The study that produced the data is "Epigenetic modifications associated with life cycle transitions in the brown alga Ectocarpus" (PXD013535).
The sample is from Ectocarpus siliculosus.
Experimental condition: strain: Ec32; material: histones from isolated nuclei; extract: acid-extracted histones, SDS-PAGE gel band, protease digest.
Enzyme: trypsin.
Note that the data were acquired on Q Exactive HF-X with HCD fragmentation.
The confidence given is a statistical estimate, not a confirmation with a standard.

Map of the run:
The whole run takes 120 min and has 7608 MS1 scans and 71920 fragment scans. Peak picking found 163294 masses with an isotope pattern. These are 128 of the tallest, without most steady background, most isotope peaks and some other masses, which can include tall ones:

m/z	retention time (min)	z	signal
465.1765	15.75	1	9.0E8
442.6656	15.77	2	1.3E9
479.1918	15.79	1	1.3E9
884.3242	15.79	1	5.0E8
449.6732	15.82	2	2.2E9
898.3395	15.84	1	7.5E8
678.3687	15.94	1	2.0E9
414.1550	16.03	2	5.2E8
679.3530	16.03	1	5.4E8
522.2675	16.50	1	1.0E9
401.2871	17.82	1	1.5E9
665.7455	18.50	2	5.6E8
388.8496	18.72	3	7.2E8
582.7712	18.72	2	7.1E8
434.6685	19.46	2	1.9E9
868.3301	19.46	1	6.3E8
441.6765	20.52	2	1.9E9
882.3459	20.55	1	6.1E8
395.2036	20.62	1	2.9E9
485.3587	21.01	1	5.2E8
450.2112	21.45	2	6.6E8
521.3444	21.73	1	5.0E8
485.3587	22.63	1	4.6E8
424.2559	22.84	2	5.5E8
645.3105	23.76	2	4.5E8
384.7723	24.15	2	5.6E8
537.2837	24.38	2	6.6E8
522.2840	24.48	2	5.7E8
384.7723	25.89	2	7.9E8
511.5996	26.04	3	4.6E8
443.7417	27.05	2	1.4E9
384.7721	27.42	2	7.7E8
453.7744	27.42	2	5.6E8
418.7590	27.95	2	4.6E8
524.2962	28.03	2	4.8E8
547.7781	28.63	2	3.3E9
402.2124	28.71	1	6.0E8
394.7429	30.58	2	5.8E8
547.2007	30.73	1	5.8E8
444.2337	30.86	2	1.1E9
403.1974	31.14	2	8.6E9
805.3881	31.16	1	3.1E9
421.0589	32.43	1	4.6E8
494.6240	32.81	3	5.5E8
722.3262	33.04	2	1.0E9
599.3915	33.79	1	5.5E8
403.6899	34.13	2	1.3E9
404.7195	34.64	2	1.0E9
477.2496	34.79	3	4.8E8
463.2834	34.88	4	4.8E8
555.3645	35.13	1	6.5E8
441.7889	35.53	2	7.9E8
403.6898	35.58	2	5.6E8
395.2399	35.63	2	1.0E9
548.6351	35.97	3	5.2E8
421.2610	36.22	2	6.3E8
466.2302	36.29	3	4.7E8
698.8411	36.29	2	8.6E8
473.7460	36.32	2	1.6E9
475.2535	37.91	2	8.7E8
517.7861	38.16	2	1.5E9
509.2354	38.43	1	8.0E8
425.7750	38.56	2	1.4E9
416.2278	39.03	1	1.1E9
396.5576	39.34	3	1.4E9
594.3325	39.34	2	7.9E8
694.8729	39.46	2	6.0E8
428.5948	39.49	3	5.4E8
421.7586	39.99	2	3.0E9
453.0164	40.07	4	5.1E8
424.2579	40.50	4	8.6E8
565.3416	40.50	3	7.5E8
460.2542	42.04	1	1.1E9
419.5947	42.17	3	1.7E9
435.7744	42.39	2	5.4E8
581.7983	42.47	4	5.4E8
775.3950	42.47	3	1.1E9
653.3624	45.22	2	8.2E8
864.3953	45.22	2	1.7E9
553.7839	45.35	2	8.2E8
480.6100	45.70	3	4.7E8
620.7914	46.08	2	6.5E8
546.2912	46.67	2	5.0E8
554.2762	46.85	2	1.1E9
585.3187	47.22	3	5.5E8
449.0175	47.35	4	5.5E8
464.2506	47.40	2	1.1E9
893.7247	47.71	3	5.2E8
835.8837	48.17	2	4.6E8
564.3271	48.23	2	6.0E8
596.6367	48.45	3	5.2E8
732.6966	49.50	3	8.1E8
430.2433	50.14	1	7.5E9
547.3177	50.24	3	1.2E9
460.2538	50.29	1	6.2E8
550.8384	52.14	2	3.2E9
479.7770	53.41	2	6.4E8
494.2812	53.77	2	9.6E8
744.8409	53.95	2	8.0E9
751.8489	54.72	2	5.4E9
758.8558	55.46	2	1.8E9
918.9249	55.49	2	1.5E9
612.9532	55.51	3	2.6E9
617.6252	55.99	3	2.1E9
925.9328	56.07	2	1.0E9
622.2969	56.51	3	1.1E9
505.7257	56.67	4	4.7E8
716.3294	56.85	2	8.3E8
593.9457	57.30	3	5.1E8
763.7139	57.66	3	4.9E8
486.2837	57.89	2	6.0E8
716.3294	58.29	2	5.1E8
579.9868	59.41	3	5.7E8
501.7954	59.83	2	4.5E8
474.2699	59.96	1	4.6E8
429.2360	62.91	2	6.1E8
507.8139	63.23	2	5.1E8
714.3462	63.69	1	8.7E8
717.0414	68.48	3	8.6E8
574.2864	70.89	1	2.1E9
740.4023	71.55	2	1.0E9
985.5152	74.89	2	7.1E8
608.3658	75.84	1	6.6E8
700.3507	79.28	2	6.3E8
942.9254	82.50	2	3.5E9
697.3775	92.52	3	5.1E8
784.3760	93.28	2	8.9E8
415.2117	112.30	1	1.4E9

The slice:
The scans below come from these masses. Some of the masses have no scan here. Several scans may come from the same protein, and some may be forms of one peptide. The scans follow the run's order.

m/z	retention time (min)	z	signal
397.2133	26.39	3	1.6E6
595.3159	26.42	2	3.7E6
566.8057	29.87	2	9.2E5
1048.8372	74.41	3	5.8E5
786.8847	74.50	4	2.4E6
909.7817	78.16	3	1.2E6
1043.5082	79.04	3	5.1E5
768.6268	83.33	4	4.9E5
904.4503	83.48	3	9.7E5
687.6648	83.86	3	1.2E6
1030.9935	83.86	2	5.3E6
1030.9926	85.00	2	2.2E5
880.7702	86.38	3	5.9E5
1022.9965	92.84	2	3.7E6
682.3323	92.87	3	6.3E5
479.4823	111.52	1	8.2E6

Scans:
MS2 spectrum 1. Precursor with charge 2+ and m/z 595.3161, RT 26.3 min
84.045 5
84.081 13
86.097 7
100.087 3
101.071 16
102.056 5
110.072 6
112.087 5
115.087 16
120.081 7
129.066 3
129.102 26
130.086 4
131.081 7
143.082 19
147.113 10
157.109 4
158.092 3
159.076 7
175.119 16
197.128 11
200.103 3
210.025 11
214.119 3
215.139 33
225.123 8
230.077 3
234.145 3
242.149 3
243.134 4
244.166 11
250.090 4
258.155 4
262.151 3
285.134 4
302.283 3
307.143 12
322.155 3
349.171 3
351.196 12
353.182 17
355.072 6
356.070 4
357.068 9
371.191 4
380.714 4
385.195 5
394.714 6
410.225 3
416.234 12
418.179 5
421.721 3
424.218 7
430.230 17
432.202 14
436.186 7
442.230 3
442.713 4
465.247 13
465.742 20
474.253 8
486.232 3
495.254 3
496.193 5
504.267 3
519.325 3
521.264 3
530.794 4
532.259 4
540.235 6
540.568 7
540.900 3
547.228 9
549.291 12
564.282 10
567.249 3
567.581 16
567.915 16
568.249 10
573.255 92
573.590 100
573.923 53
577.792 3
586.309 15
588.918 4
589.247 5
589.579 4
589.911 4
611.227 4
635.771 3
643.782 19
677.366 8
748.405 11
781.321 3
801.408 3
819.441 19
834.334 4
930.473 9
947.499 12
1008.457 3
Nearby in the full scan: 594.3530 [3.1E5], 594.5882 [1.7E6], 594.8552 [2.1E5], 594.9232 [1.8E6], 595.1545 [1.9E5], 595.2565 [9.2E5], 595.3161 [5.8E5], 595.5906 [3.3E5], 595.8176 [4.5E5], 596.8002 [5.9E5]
What it could be:
* EIQAALKEC[+57.0215]K: 99%
Source protein: Phosphoglycerate kinase (Esi_0151_0005, D8LFP9)
Peak annotations: imm. E-H2O at 84.05, imm. K-NH3 at 84.08, imm. L/I at 86.10, imm. Q at 101.07, a_1 at 102.06, y_1-H2O at 129.10, y_1-NH3 at 130.09, y_1 at 147.11, a_2 at 215.14, b_2-H2O at 225.12, b_2 at 243.13, y_2 at 307.14, b_3-H2O at 353.18, b_3 at 371.19, y_7^2 at 410.23, y_3-H2O at 418.18, b_4-H2O at 424.22, y_3 at 436.19, b_4 at 442.23, y_8-H2O^2 at 465.25, y_8-NH3^2 at 465.74, y_8^2 at 474.25, b_5-H2O at 495.25, y_9^2 at 530.79, y_4 at 564.28, parent-H2O^2 at 586.31, y_5 at 677.37, y_6 at 748.41, y_7 at 819.44, y_8-NH3 at 930.47, y_8 at 947.50

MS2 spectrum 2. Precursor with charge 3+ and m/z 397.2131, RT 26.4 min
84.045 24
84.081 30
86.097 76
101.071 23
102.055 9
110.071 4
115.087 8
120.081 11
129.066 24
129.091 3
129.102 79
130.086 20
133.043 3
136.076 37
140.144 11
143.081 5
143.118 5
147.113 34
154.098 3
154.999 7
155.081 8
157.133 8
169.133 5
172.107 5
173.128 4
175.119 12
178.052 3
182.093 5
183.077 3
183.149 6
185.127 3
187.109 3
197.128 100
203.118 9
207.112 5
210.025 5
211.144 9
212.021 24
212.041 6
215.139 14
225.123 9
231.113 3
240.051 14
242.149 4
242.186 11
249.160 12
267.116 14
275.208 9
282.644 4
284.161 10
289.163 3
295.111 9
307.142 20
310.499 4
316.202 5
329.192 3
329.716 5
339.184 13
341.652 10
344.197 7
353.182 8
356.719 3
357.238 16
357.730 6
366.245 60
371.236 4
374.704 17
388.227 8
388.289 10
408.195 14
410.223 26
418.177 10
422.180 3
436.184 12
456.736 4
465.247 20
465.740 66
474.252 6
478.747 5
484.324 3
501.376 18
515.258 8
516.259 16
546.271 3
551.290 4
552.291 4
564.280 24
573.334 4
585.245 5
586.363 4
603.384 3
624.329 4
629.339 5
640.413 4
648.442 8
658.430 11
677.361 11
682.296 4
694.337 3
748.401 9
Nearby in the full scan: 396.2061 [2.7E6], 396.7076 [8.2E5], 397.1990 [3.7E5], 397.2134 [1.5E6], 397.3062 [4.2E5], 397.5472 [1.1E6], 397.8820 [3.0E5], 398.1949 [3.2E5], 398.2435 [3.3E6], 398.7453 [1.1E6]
The same neutral mass as scan 1, at another charge and at about the same time. The peaks in common include that scan's y_1, y_2, y_3, y_4, y_5, y_6, y_7^2 and y_8^2.
What it could be:
* EIQAALKEC[+57.0215]K: 99%
Source protein: Phosphoglycerate kinase (Esi_0151_0005, D8LFP9)
Peak annotations: imm. E-H2O at 84.05, imm. K-NH3 at 84.08, imm. L/I at 86.10, imm. Q at 101.07, a_1 at 102.06, y_1-H2O at 129.10, y_1-NH3 at 130.09, imm. C(cam) at 133.04, y_1 at 147.11, a_2 at 215.14, b_2-H2O at 225.12, y_4^2 at 282.64, y_2 at 307.14, y_5^2 at 339.18, b_3-H2O at 353.18, y_6^2 at 374.70, y_7^2 at 410.22, y_3-H2O at 418.18, y_3 at 436.18, y_8-H2O^2 at 465.25, y_8-NH3^2 at 465.74, y_8^2 at 474.25, y_4-H2O at 546.27, y_4 at 564.28, y_5 at 677.36, y_6 at 748.40

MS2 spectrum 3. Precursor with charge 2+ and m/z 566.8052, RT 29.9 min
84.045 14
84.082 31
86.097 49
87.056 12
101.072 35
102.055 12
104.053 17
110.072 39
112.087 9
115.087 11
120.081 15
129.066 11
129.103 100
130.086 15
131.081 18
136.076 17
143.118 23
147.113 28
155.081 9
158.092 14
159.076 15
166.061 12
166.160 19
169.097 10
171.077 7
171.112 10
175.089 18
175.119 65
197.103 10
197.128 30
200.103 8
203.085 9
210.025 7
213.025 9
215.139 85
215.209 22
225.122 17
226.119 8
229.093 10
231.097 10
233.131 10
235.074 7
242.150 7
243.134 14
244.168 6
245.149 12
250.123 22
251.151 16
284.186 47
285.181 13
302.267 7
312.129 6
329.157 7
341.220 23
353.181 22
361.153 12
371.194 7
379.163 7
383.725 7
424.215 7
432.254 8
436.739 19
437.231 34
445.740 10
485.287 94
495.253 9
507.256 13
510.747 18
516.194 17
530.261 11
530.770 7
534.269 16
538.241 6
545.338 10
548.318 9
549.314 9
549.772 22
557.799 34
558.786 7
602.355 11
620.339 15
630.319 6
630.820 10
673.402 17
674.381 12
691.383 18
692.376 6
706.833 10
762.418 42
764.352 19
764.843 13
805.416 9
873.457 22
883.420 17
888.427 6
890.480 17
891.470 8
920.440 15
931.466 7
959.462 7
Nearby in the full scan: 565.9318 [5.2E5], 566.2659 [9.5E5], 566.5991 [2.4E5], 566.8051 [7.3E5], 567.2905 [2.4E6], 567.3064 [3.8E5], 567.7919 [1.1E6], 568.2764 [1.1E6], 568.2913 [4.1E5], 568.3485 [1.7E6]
Relative to scan 2, this peptide measures about 57.02 Da lighter. Shared peaks include that scan's y_1. Moved by the same mass: scan 2's y_2 to 250.12, y_3 to 379.16, y_4 to 507.26, y_5 to 620.34, y_6 to 691.38.
What it could be:
* EIQAALKECK: 99%
Source protein: Phosphoglycerate kinase (Esi_0151_0005, D8LFP9)
Peak annotations: imm. E-H2O at 84.05, imm. K-NH3 at 84.08, imm. L/I at 86.10, imm. Q at 101.07, a_1 at 102.06, y_1-H2O at 129.10, y_1-NH3 at 130.09, y_1 at 147.11, a_2 at 215.14, b_2-H2O at 225.12, b_2 at 243.13, y_2 at 250.12, b_3-H2O at 353.18, y_3-H2O at 361.15, b_3 at 371.19, y_3 at 379.16, b_4-H2O at 424.22, y_8-H2O^2 at 436.74, y_8-NH3^2 at 437.23, y_8^2 at 445.74, b_5-H2O at 495.25, y_4 at 507.26, parent-H2O^2 at 557.80, y_5 at 620.34, y_6 at 691.38, y_7 at 762.42, y_8-NH3 at 873.46, y_8 at 890.48

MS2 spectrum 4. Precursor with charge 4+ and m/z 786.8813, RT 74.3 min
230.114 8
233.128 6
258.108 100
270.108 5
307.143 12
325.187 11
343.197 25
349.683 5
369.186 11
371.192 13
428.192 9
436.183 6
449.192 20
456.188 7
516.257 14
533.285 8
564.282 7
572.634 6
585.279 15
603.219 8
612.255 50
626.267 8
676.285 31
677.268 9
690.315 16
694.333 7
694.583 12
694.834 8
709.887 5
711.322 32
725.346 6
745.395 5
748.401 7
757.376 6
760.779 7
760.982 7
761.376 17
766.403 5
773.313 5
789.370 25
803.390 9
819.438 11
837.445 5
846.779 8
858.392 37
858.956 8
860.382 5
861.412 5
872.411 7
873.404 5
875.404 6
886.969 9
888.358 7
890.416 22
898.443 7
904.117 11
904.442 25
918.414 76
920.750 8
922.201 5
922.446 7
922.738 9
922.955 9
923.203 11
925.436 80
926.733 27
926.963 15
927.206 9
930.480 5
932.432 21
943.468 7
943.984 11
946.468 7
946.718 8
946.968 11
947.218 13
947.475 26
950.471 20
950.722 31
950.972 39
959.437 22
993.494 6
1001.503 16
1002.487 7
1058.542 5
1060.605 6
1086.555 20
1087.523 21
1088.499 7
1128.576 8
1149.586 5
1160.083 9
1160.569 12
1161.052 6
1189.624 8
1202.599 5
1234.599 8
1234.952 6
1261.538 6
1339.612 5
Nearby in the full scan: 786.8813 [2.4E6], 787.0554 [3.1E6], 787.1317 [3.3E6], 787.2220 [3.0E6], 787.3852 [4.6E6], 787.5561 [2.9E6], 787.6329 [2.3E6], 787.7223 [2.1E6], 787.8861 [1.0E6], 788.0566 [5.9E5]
Against scan 1, the neutral mass is about 1954.88 Da heavier. The peaks in common include that scan's y_2, y_3, y_4, y_6 and y_7.
What it could be:
* ADAIPDGWM[+15.9949]GLDNGPEATKEIQAALKEC[+57.0215]K: 99%
Source protein: Phosphoglycerate kinase (Esi_0151_0005, D8LFP9)
Peak annotations: a_3 at 230.11, b_3 at 258.11, PDG internal at 270.11, y_2 at 307.14, a_4 at 343.20, b_4 at 371.19, y_3 at 436.18, PDGW internal at 456.19, y_4 at 564.28, y_15^3 at 572.63, PDGWM[+15.9949] internal at 603.22, y_12^2 at 709.89, y_13^2 at 745.40, y_6 at 748.40, y_7 at 819.44, y_16^2 at 886.97, y_25^3 at 925.44, y_8-NH3 at 930.48, y_17^2 at 943.98, y_18^2 at 1001.50, y_20^2 at 1086.56, y_21^2 at 1160.08, y_10 at 1189.62

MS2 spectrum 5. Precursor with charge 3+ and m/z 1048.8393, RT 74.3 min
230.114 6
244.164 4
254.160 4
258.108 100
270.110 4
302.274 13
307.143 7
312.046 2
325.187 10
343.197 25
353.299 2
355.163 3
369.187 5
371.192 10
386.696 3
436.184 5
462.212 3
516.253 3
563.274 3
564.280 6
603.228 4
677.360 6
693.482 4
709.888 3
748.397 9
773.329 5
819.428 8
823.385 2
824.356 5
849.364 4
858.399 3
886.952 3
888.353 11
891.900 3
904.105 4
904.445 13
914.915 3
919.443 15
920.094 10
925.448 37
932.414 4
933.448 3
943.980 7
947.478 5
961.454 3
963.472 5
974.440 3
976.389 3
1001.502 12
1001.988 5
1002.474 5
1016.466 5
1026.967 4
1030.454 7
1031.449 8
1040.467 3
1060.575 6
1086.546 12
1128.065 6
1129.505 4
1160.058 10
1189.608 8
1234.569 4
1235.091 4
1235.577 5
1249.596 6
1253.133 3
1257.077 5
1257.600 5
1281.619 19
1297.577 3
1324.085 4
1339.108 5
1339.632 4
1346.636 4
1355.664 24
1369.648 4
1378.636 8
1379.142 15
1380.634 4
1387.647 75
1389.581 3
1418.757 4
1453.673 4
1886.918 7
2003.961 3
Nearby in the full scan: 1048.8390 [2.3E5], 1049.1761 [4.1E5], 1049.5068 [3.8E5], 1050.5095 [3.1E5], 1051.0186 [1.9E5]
The same neutral mass as scan 4, in a different charge state and at about the same time. Shared peaks include that scan's y_7, y_10, y_12^2, y_16^2, y_17^2, y_18^2, y_20^2 and y_21^2.
What it could be:
* ADAIPDGWM[+15.9949]GLDNGPEATKEIQAALKEC[+57.0215]K: 99%
Source protein: Phosphoglycerate kinase (Esi_0151_0005, D8LFP9)
Peak annotations: a_3 at 230.11, b_3 at 258.11, y_2 at 307.14, a_4 at 343.20, b_4 at 371.19, y_3 at 436.18, y_4 at 564.28, y_5 at 677.36, y_12^2 at 709.89, y_6 at 748.40, y_7 at 819.43, y_16^2 at 886.95, y_17^2 at 943.98, y_8 at 947.48, y_18^2 at 1001.50, y_9 at 1060.58, y_20^2 at 1086.55, y_21-CH4SO^2 at 1128.07, y_21^2 at 1160.06, y_10 at 1189.61, b_24^2 at 1234.57, y_22^2 at 1253.13, y_23^2 at 1281.62, y_24^2 at 1339.11, b_26-NH3^2 at 1346.64, y_25-H2O^2 at 1378.64, y_25-NH3^2 at 1379.14, y_25^2 at 1387.65, y_12 at 1418.76, y_17 at 1886.92

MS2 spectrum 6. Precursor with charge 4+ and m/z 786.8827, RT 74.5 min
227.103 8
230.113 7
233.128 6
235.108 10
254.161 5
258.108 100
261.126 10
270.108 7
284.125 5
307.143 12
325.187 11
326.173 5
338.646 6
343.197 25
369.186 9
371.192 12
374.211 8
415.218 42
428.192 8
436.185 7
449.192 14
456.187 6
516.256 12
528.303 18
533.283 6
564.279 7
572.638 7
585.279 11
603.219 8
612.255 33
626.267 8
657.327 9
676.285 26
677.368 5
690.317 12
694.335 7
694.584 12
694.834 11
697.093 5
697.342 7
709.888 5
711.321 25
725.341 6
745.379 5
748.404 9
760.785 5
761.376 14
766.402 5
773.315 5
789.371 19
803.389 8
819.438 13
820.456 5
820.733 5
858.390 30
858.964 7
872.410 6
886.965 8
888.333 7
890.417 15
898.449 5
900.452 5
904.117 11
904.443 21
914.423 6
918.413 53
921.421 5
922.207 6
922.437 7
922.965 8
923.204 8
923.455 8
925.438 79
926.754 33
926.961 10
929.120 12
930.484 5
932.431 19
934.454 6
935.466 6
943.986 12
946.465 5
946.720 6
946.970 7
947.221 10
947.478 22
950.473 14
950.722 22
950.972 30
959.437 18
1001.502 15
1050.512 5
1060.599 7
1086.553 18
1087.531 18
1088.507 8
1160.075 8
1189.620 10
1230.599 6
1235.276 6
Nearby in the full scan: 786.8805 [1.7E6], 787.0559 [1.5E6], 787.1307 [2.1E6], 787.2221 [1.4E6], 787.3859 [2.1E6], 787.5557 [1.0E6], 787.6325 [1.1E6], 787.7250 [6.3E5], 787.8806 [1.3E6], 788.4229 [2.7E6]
The same precursor as scan 4 and at about the same time. The peaks in common include scan 4's y_12^2, y_15^3, y_16^2, y_17^2, y_18^2, y_20^2, y_21^2 and y_25^3.
What it could be:
* ADAIPDGWM[+15.9949]GLDNGPEATKEIQAALKEC[+57.0215]K: 99%
Source protein: Phosphoglycerate kinase (Esi_0151_0005, D8LFP9)
Peak annotations: a_3 at 230.11, b_3 at 258.11, PDG internal at 270.11, GPE internal at 284.13, y_2 at 307.14, IPD internal at 326.17, a_4 at 343.20, b_4 at 371.19, y_3 at 436.19, PDGW internal at 456.19, y_4 at 564.28, y_15^3 at 572.64, PDGWM[+15.9949] internal at 603.22, y_5 at 677.37, y_12^2 at 709.89, y_6 at 748.40, y_7 at 819.44, y_16^2 at 886.97, y_25^3 at 925.44, y_8-NH3 at 930.48, y_17-NH3^2 at 935.47, y_17^2 at 943.99, y_18^2 at 1001.50, y_20^2 at 1086.55, y_21^2 at 1160.08, y_10 at 1189.62

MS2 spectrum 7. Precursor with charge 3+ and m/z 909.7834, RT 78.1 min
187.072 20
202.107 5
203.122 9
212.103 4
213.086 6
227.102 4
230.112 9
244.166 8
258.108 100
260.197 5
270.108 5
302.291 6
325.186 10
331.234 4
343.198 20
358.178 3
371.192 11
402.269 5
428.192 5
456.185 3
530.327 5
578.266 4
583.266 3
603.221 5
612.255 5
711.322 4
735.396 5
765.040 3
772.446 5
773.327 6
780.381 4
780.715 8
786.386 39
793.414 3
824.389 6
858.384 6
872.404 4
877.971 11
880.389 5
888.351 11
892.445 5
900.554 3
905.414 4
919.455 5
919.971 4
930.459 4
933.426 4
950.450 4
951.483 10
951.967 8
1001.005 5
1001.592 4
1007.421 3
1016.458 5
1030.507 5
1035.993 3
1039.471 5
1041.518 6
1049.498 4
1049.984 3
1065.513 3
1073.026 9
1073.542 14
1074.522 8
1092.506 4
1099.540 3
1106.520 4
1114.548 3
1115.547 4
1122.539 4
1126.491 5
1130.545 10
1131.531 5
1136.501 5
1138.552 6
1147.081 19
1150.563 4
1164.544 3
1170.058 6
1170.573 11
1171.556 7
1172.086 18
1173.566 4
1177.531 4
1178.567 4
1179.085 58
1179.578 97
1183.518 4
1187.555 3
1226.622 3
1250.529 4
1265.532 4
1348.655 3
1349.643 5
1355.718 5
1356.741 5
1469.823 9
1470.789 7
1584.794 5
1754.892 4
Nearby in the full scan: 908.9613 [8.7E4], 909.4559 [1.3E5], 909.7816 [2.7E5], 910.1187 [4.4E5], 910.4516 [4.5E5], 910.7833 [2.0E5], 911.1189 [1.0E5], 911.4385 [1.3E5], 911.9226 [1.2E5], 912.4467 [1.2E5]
Against scan 5, the neutral mass is about 417.17 Da lighter. The peaks in common include scan 5's b_3 and b_4. Moved by the same mass: scan 5's y_5 to 260.20 (y_2 here), y_6 to 331.23 (y_3 here), y_7 to 402.27 (y_4 here), y_10 to 772.45 (y_7 here), y_12 to 1001.59 (y_9 here).
What it could be:
* ADAIPDGWM[+15.9949]GLDNGPEATKEIQAALK: 99%
Source protein: Phosphoglycerate kinase (Esi_0151_0005, D8LFP9)
Peak annotations: b_2 at 187.07, a_3 at 230.11, b_3 at 258.11, y_2 at 260.20, PDG internal at 270.11, y_3 at 331.23, a_4 at 343.20, b_4 at 371.19, y_4 at 402.27, PDGW internal at 456.19, y_5 at 530.33, b_6 at 583.27, PDGWM[+15.9949] internal at 603.22, y_14^2 at 735.40, y_7 at 772.45, y_17^2 at 877.97, y_8 at 900.55, y_18^2 at 951.48, y_9 at 1001.59, y_19-NH3^2 at 1035.99, y_20^2 at 1073.03, y_21^2 at 1130.55, y_22-CH4SO^2 at 1147.08, y_22-H2O^2 at 1170.06, y_22-NH3^2 at 1170.57, y_22^2 at 1179.09, y_22^2 isotope at 1179.58, y_23-H2O^2 at 1226.62, y_14 at 1469.82, y_15 at 1584.79

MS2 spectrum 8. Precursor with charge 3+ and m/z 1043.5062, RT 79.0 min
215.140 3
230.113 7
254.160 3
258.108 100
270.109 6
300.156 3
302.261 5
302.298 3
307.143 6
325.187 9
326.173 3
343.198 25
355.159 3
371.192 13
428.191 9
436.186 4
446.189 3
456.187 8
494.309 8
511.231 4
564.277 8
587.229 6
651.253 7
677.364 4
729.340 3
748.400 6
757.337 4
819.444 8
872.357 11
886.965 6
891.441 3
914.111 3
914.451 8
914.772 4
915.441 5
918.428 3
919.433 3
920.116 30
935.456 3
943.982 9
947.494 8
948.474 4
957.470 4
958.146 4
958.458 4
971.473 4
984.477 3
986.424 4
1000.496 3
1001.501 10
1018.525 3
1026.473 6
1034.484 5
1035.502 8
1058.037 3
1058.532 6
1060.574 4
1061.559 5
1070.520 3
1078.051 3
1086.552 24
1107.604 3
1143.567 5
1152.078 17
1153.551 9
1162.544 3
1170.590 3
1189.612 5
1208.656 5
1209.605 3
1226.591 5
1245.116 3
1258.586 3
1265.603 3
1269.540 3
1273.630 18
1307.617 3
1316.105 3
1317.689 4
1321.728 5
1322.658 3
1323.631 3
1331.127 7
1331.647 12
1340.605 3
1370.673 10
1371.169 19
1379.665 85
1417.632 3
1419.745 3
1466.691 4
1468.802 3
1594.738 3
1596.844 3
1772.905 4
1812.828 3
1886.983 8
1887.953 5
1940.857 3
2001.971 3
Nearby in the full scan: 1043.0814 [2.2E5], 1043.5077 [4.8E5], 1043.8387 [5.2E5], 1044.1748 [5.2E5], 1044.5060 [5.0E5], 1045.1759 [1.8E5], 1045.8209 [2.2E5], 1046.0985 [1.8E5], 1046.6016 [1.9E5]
Relative to scan 5, this peptide measures about 16.00 Da lighter. Shared peaks include that scan's y_7, y_8, y_9, y_10, y_16^2, y_17^2, y_18^2 and y_20^2. Moved by the same mass, divided by the ion's charge: scan 5's b_24^2 to 1226.59, y_21^2 to 1152.08, y_22^2 to 1245.12, y_23^2 to 1273.63, y_24^2 to 1331.13.
What it could be:
* ADAIPDGWMGLDNGPEATKEIQAALKEC[+57.0215]K: 99%
Source protein: Phosphoglycerate kinase (Esi_0151_0005, D8LFP9)
Peak annotations: a_3 at 230.11, b_3 at 258.11, PDG internal at 270.11, DAI internal at 300.16, y_2 at 307.14, IPD internal at 326.17, a_4 at 343.20, GPEA internal at 355.16, b_4 at 371.19, y_3 at 436.19, PDGW internal at 456.19, y_4 at 564.28, PDGWM internal at 587.23, y_5 at 677.36, y_6 at 748.40, y_7 at 819.44, y_16^2 at 886.97, y_17-NH3^2 at 935.46, y_17^2 at 943.98, y_8 at 947.49, y_18^2 at 1001.50, b_20-NH3^2 at 1026.47, y_19^2 at 1058.04, y_19^2 isotope at 1058.53, y_9 at 1060.57, y_20-NH3^2 at 1078.05, y_20^2 at 1086.55, y_21-NH3^2 at 1143.57, y_21^2 at 1152.08, y_10 at 1189.61, b_24^2 at 1226.59, y_22^2 at 1245.12, y_23^2 at 1273.63, y_24^2 at 1331.13, y_25-H2O^2 at 1370.67, y_25-NH3^2 at 1371.17, y_25^2 at 1379.67, y_16 at 1772.91, y_17 at 1886.98, y_18 at 2001.97

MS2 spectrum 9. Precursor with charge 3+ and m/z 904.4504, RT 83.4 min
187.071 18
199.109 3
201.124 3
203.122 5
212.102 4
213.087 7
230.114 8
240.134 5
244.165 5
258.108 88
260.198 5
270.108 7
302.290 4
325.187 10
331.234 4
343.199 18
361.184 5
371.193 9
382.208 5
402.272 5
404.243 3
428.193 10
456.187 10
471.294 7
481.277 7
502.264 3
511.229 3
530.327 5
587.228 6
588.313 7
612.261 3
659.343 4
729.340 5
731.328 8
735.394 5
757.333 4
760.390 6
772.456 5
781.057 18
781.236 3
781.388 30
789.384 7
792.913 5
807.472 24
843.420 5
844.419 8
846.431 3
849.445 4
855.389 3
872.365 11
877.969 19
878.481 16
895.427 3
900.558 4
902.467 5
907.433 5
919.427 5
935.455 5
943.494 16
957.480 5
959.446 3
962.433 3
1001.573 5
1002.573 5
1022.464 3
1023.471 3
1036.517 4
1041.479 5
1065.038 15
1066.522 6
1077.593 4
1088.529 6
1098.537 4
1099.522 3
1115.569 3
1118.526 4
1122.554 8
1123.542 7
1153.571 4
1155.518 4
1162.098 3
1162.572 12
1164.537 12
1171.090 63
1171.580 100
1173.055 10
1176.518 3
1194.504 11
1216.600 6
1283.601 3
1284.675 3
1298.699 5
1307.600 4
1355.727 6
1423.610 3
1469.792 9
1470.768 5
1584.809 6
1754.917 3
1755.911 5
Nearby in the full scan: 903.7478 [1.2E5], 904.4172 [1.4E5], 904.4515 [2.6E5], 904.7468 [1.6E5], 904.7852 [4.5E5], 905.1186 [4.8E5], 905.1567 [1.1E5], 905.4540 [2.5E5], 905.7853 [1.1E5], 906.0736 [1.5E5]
Compared with scan 7, this peptide measures about 16.00 Da lighter. Recurring here: that scan's y_4, y_5, y_7, y_8, y_14, y_14^2, y_15 and y_17^2. Moved by the same mass, divided by the ion's charge: that scan's y_18^2 to 943.49, y_20^2 to 1065.04, y_21^2 to 1122.55, y_22^2 to 1171.09.
What it could be:
* ADAIPDGWMGLDNGPEATKEIQAALK: 99%
Source protein: Phosphoglycerate kinase (Esi_0151_0005, D8LFP9)
Peak annotations: b_2 at 187.07, a_3 at 230.11, b_3 at 258.11, y_2 at 260.20, PDG internal at 270.11, y_3 at 331.23, a_4 at 343.20, b_4 at 371.19, y_4 at 402.27, PDGW internal at 456.19, y_5 at 530.33, PDGWM internal at 587.23, y_14^2 at 735.39, y_7 at 772.46, y_15^2 at 792.91, y_16^2 at 849.45, y_17^2 at 877.97, y_8 at 900.56, y_18^2 at 943.49, y_19^2 at 1036.52, y_20^2 at 1065.04, y_21^2 at 1122.55, b_22^2 at 1155.52, y_22-NH3^2 at 1162.57, y_22^2 at 1171.09, y_13 at 1355.73, y_14 at 1469.79, y_15 at 1584.81, y_17 at 1754.92, y_17 isotope at 1755.91

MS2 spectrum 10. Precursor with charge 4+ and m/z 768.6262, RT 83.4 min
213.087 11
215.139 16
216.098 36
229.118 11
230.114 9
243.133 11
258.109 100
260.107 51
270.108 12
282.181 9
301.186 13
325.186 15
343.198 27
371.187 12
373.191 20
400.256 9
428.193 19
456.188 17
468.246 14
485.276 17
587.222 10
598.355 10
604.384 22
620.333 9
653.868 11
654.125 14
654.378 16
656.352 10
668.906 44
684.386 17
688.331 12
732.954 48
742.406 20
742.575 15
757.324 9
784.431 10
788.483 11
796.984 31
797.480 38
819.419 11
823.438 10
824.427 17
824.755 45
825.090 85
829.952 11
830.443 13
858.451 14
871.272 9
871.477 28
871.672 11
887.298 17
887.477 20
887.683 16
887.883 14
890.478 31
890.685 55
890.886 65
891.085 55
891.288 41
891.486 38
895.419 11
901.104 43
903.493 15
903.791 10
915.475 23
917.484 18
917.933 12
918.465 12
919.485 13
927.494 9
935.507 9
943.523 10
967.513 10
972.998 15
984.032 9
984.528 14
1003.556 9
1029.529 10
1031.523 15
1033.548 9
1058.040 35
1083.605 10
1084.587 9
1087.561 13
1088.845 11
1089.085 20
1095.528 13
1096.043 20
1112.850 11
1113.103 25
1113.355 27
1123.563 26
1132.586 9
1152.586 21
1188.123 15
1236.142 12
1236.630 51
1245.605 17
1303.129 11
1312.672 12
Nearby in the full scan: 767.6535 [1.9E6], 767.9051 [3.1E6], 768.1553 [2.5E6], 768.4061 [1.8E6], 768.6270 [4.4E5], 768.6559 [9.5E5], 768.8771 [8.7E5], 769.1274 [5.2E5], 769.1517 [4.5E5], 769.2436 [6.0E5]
Compared with scan 8, this peptide measures about 57.02 Da lighter. Shared peaks include that scan's b_3 and b_4. Shifted by that mass, divided by the ion's charge: scan 8's y_8 to 890.48, y_9 to 1003.56, y_16^2 to 858.45, y_17^2 to 915.48, y_18^2 to 973.00.
What it could be:
* ADAIPDGWMGLDNGPEATKEIQAALKECK: 99%
Source protein: Phosphoglycerate kinase (Esi_0151_0005, D8LFP9)
Peak annotations: a_3 at 230.11, b_3 at 258.11, a_4 at 343.20, b_4 at 371.19, b_5 at 468.25, y_15^2 at 829.95, y_16^2 at 858.45, y_8 at 890.48, y_25^3 at 901.10, y_17^2 at 915.48, y_18^2 at 973.00, y_9 at 1003.56, y_19^2 at 1029.53, y_20^2 at 1058.04, y_21^2 at 1123.56

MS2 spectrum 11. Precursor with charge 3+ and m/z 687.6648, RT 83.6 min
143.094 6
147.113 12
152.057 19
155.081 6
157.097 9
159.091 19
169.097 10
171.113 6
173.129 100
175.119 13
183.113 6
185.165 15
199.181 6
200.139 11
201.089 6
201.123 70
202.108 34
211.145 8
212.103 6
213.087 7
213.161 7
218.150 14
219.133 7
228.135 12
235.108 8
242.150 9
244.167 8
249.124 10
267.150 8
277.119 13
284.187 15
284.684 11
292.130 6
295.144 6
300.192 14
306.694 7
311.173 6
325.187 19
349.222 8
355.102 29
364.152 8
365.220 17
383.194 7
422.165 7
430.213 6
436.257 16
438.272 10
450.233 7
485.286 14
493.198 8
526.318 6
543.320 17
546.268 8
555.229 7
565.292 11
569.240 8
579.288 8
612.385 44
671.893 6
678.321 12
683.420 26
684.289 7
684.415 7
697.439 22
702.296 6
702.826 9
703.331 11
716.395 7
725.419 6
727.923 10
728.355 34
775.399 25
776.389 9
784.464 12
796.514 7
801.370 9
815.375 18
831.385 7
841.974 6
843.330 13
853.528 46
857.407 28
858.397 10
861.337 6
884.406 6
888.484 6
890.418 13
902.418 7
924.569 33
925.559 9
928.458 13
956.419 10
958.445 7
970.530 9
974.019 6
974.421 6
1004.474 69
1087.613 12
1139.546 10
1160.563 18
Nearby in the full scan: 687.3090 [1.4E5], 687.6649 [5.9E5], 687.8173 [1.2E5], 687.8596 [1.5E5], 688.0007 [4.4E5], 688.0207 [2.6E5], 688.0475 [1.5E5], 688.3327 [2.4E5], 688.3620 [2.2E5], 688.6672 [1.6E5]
What it could be:
* TVVWNGPM[+15.9949]GVFEYEAFAK: 99%
Source protein: Phosphoglycerate kinase (Esi_0151_0005, D8LFP9)
Peak annotations: y_1 at 147.11, imm. W at 159.09, a_2 at 173.13, y_3^2 at 183.11, y_2-H2O at 200.14, b_2 at 201.12, y_2 at 218.15, b_3 at 300.19, YEA internal at 364.15, y_3 at 365.22, y_4 at 436.26, y_5 at 565.29, y_12^2 at 702.83, y_12^2 isotope at 703.33, y_6 at 728.36, y_7 at 857.41, b_8-NH3 at 884.41, b_9 at 958.45, y_8 at 1004.47, y_10 at 1160.56
Another precursor seems to contribute: C[+57.0215]AAEEGVGSLYAGLAPNILR, charge 3, m/z 687.69; its peaks: y_1 at 175.12, y_5 at 612.39, y_6 at 683.42, y_8 at 853.53, b_9 at 861.34, y_9 at 924.57, b_10 at 974.42

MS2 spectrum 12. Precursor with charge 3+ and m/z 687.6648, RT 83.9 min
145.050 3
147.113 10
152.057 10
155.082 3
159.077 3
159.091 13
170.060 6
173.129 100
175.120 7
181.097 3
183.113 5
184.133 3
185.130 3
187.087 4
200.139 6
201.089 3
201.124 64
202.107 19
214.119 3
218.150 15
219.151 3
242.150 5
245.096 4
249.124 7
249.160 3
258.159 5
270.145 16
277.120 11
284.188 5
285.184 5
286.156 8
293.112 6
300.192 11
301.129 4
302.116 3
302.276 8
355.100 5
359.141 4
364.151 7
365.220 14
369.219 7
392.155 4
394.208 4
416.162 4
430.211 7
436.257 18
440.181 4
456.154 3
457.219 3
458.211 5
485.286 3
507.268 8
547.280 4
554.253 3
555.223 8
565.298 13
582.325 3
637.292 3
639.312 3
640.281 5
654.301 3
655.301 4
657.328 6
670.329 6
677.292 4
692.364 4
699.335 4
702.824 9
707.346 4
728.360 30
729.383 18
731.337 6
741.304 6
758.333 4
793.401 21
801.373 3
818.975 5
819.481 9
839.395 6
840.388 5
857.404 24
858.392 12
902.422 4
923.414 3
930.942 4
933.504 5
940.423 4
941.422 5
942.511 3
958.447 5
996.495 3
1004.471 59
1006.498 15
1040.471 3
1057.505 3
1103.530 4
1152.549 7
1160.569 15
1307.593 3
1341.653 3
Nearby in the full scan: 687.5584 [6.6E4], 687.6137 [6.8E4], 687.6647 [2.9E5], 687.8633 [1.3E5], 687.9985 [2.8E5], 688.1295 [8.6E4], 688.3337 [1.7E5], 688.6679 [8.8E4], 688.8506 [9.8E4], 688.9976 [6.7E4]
Same precursor as scan 11 and at about the same time. Shared peaks include that scan's y_3^2, y_4, y_5, y_6, y_7, y_8, y_10 and y_12^2.
What it could be:
* TVVWNGPM[+15.9949]GVFEYEAFAK: 99%
Source protein: Phosphoglycerate kinase (Esi_0151_0005, D8LFP9)
Peak annotations: y_1 at 147.11, GP internal at 155.08, imm. W at 159.09, a_2 at 173.13, y_3^2 at 183.11, y_2-H2O at 200.14, EA internal at 201.09, b_2 at 201.12, y_2 at 218.15, PM[+15.9949] internal at 245.10, FE-CO internal at 249.12, VW-CO internal at 258.16, FE internal at 277.12, VW internal at 286.16, EY internal at 293.11, b_3 at 300.19, WN internal at 301.13, GPM[+15.9949] internal at 302.12, GPM[+15.9949]G internal at 359.14, YEA internal at 364.15, y_3 at 365.22, NGPM[+15.9949] internal at 416.16, y_4 at 436.26, FEY internal at 440.18, VWNG internal at 457.22, y_5-H2O at 547.28, y_5 at 565.30, y_11^2 at 654.30, b_6 at 657.33, PM[+15.9949]GVFE internal at 677.29, y_12^2 at 702.82, y_6 at 728.36, y_13^2 at 731.34, y_7-H2O at 839.40, y_7-NH3 at 840.39, y_7 at 857.40, y_16^2 at 930.94, b_9-H2O at 940.42, b_9-NH3 at 941.42, b_9 at 958.45, y_8 at 1004.47, b_10-NH3 at 1040.47, b_10 at 1057.51, y_9 at 1103.53, y_10 at 1160.57, y_11 at 1307.59

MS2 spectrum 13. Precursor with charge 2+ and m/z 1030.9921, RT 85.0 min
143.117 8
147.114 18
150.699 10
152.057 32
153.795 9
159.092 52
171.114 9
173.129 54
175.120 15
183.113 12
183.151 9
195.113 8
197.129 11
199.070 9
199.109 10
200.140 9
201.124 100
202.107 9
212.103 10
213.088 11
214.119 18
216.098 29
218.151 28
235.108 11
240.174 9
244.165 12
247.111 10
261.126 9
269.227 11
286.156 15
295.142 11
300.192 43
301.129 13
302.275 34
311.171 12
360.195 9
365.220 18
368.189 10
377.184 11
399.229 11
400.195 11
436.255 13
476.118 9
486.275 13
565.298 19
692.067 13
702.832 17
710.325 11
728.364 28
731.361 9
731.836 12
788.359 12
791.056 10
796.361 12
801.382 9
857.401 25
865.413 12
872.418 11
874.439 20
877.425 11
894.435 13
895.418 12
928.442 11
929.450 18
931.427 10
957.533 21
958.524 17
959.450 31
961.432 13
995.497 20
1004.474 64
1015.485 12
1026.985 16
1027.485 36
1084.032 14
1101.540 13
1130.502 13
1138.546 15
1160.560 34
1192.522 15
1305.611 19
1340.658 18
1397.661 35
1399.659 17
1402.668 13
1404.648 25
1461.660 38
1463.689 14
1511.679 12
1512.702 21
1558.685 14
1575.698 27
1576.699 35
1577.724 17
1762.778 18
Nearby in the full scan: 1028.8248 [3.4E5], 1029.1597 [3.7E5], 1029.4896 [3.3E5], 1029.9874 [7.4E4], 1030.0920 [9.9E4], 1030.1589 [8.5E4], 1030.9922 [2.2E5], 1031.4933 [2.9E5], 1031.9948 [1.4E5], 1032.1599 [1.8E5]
The same neutral mass as scan 11, in a different charge state. Recurring here: scan 11's y_3, y_4, y_5, y_6, y_7, y_8, y_10 and y_12^2.
What it could be:
* TVVWNGPM[+15.9949]GVFEYEAFAK: 99%
Source protein: Phosphoglycerate kinase (Esi_0151_0005, D8LFP9)
Peak annotations: y_1 at 147.11, imm. W at 159.09, a_2 at 173.13, b_2-H2O at 183.11, y_2-H2O at 200.14, b_2 at 201.12, y_2 at 218.15, b_3 at 300.19, y_3 at 365.22, VWN internal at 400.20, y_4 at 436.26, b_4 at 486.28, y_5 at 565.30, y_12^2 at 702.83, y_6 at 728.36, y_14^2 at 788.36, y_7 at 857.40, y_8 at 1004.47, y_10 at 1160.56, y_12-CH4SO at 1340.66, y_12 at 1404.65, y_13 at 1461.66, y_14-NH3 at 1558.69, y_14 at 1575.70, y_14 isotope at 1576.70

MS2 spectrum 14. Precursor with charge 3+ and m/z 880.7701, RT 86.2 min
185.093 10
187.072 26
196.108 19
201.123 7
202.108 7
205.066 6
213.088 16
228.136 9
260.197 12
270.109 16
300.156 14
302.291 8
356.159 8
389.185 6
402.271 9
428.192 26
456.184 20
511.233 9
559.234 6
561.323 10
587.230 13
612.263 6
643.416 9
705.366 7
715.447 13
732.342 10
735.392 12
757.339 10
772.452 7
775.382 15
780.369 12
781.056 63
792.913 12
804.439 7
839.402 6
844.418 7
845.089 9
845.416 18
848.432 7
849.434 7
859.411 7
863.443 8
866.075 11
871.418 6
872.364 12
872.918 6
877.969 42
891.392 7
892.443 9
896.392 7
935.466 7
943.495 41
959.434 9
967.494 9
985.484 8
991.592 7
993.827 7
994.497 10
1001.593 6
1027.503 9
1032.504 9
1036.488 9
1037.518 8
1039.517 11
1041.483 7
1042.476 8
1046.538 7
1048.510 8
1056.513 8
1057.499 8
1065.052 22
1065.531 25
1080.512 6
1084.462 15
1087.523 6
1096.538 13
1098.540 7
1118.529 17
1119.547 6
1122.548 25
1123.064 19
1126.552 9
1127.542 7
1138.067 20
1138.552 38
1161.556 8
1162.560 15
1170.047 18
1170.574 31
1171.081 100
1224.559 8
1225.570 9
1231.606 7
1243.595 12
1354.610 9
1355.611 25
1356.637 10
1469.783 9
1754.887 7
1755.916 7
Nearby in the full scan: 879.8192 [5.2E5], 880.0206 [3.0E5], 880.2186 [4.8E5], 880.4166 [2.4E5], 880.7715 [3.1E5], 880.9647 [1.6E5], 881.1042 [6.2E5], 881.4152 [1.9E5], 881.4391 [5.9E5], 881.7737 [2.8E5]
Compared with scan 9, the neutral mass is about 71.04 Da lighter. Recurring here: scan 9's y_14, y_14^2, y_15^2, y_17^2, y_18^2, y_20^2, y_21^2 and y_22^2. Shifted by that mass: scan 9's b_3 to 187.07 (b_2 here), b_4 to 300.16 (b_3 here).
What it could be:
* DAIPDGWMGLDNGPEATKEIQAALK: 99%
Source protein: Phosphoglycerate kinase (Esi_0151_0005, D8LFP9)
Peak annotations: b_2 at 187.07, y_2 at 260.20, PDG internal at 270.11, b_3 at 300.16, y_4 at 402.27, PDGWM internal at 587.23, y_6 at 643.42, y_14^2 at 735.39, y_7 at 772.45, y_22^3 at 781.06, y_15^2 at 792.91, y_17^2 at 877.97, y_18^2 at 943.50, y_9 at 1001.59, y_19-H2O^2 at 1027.50, y_20-NH3^2 at 1056.51, y_20^2 at 1065.05, y_21^2 at 1122.55, y_22-NH3^2 at 1162.56, y_22^2 at 1171.08, y_14 at 1469.78

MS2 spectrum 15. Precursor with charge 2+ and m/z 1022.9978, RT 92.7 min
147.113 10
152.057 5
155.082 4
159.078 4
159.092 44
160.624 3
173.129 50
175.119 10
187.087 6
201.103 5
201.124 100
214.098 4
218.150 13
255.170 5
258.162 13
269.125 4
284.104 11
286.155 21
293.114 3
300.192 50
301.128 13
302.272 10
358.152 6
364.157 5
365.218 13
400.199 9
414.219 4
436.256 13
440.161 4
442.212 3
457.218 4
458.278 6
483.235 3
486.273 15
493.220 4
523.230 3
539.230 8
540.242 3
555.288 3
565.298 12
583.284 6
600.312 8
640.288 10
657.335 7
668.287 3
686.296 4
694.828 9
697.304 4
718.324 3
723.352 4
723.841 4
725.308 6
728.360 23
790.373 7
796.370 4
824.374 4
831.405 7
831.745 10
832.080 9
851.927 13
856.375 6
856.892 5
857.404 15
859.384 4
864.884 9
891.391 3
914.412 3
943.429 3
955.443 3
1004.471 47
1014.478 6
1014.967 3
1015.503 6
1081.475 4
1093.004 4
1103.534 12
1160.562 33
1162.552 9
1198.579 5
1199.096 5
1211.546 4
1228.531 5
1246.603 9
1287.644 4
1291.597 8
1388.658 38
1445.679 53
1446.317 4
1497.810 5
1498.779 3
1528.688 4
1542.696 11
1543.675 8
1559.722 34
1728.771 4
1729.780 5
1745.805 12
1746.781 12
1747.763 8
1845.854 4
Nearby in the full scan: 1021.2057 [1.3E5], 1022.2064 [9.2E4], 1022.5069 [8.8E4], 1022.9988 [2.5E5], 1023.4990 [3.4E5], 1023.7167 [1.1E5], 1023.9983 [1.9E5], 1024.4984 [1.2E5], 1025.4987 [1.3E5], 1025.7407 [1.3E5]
Compared with scan 13, this peptide measures about 15.99 Da lighter. Shared peaks include scan 13's y_2, y_3, y_4, y_5, y_6, y_7, y_8 and y_10. Moved by the same mass, divided by the ion's charge: scan 13's y_12 to 1388.66, y_12^2 to 694.83, y_13 to 1445.68, y_14 to 1559.72.
What it could be:
* TVVWNGPMGVFEYEAFAK: 99%
Source protein: Phosphoglycerate kinase (Esi_0151_0005, D8LFP9)
Peak annotations: y_1 at 147.11, GP internal at 155.08, imm. W at 159.09, a_2 at 173.13, b_2 at 201.12, y_2 at 218.15, VW-CO internal at 258.16, NGP internal at 269.13, VW internal at 286.16, EY internal at 293.11, b_3 at 300.19, WN internal at 301.13, WNG internal at 358.15, y_3 at 365.22, VWN internal at 400.20, y_4 at 436.26, VWNG internal at 457.22, a_4 at 458.28, b_4 at 486.27, y_5 at 565.30, b_5-NH3 at 583.28, b_5 at 600.31, b_6 at 657.34, y_12^2 at 694.83, y_6 at 728.36, y_7 at 857.40, y_15-NH3^2 at 864.88, y_8 at 1004.47, parent-NH3^2 at 1014.48, y_9 at 1103.53, y_10 at 1160.56, y_11 at 1291.60, y_12 at 1388.66, y_13 at 1445.68, y_14-NH3 at 1542.70, y_14 at 1559.72, y_15-NH3 at 1728.77, y_15-NH3 isotope at 1729.78, y_15 at 1745.81

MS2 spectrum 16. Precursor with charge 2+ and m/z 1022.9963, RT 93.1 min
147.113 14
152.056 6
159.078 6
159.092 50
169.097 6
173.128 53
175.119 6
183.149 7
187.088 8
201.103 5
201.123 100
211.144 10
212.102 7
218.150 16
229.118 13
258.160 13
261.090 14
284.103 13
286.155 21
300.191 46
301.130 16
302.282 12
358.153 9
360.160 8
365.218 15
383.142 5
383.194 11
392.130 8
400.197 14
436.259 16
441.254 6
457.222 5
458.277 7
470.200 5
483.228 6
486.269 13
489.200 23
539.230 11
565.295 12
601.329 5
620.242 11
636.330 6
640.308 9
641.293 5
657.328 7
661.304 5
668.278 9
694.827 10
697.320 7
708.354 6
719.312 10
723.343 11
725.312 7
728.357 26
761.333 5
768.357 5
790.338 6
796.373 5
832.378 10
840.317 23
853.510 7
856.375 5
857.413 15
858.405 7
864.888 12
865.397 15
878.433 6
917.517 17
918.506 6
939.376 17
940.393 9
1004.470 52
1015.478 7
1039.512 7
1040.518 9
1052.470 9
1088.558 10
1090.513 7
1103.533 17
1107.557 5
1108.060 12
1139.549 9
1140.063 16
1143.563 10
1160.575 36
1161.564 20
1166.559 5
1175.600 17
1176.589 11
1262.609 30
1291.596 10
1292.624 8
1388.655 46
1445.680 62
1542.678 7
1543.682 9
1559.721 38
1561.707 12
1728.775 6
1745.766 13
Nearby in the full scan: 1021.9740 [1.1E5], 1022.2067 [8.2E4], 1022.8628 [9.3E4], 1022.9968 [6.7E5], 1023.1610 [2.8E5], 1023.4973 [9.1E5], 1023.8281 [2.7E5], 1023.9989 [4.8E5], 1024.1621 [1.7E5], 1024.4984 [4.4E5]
The same precursor as scan 15 and at about the same time. Recurring here: that scan's y_8, y_9, y_10, y_11, y_12, y_12^2, y_13 and y_14.
What it could be:
* TVVWNGPMGVFEYEAFAK: 99%
Source protein: Phosphoglycerate kinase (Esi_0151_0005, D8LFP9)
Peak annotations: y_1 at 147.11, imm. W at 159.09, a_2 at 173.13, b_2 at 201.12, y_2 at 218.15, VW-CO internal at 258.16, VW internal at 286.16, b_3 at 300.19, WN internal at 301.13, WNG internal at 358.15, y_3 at 365.22, VWN internal at 400.20, y_4 at 436.26, VWNG internal at 457.22, a_4 at 458.28, b_4 at 486.27, y_5 at 565.30, b_6-NH3 at 640.31, b_6 at 657.33, PMGVFE internal at 661.30, y_12^2 at 694.83, y_13^2 at 723.34, y_6 at 728.36, y_7 at 857.41, y_15-NH3^2 at 864.89, y_15-NH3^2 isotope at 865.40, y_8 at 1004.47, y_9 at 1103.53, y_10 at 1160.58, y_11 at 1291.60, y_12 at 1388.66, y_13 at 1445.68, y_14-NH3 at 1542.68, y_14-NH3 isotope at 1543.68, y_14 at 1559.72, y_15-NH3 at 1728.78, y_15 at 1745.77

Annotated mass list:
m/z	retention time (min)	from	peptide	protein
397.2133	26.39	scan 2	EIQAALKEC[+57.0215]K	Phosphoglycerate kinase (D8LFP9)
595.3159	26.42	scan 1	EIQAALKEC[+57.0215]K	Phosphoglycerate kinase (D8LFP9)
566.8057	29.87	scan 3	EIQAALKECK	Phosphoglycerate kinase (D8LFP9)
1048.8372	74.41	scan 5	ADAIPDGWM[+15.9949]GLDNGPEATKEIQAALKEC[+57.0215]K	Phosphoglycerate kinase (D8LFP9)
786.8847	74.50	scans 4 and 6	ADAIPDGWM[+15.9949]GLDNGPEATKEIQAALKEC[+57.0215]K	Phosphoglycerate kinase (D8LFP9)
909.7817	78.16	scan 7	ADAIPDGWM[+15.9949]GLDNGPEATKEIQAALK	Phosphoglycerate kinase (D8LFP9)
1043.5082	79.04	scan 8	ADAIPDGWMGLDNGPEATKEIQAALKEC[+57.0215]K	Phosphoglycerate kinase (D8LFP9)
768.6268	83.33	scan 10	ADAIPDGWMGLDNGPEATKEIQAALKECK	Phosphoglycerate kinase (D8LFP9)
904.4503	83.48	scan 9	ADAIPDGWMGLDNGPEATKEIQAALK	Phosphoglycerate kinase (D8LFP9)
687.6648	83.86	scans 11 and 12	TVVWNGPM[+15.9949]GVFEYEAFAK	Phosphoglycerate kinase (D8LFP9)
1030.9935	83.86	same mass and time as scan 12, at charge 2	TVVWNGPM[+15.9949]GVFEYEAFAK	Phosphoglycerate kinase (D8LFP9)
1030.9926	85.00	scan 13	TVVWNGPM[+15.9949]GVFEYEAFAK	Phosphoglycerate kinase (D8LFP9)
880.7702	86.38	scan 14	DAIPDGWMGLDNGPEATKEIQAALK	Phosphoglycerate kinase (D8LFP9)
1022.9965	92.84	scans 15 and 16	TVVWNGPMGVFEYEAFAK	Phosphoglycerate kinase (D8LFP9)
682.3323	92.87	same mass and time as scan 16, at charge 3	TVVWNGPMGVFEYEAFAK	Phosphoglycerate kinase (D8LFP9)
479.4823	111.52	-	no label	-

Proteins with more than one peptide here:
- Scans 1, 2, 3, 4, 5, 6, 7, 8, 9, 10, 11, 12, 13, 14, 15 and 16: 5 peptides of Phosphoglycerate kinase (Esi_0151_0005, D8LFP9). These scans cover residues 331-377 of its 444 residues.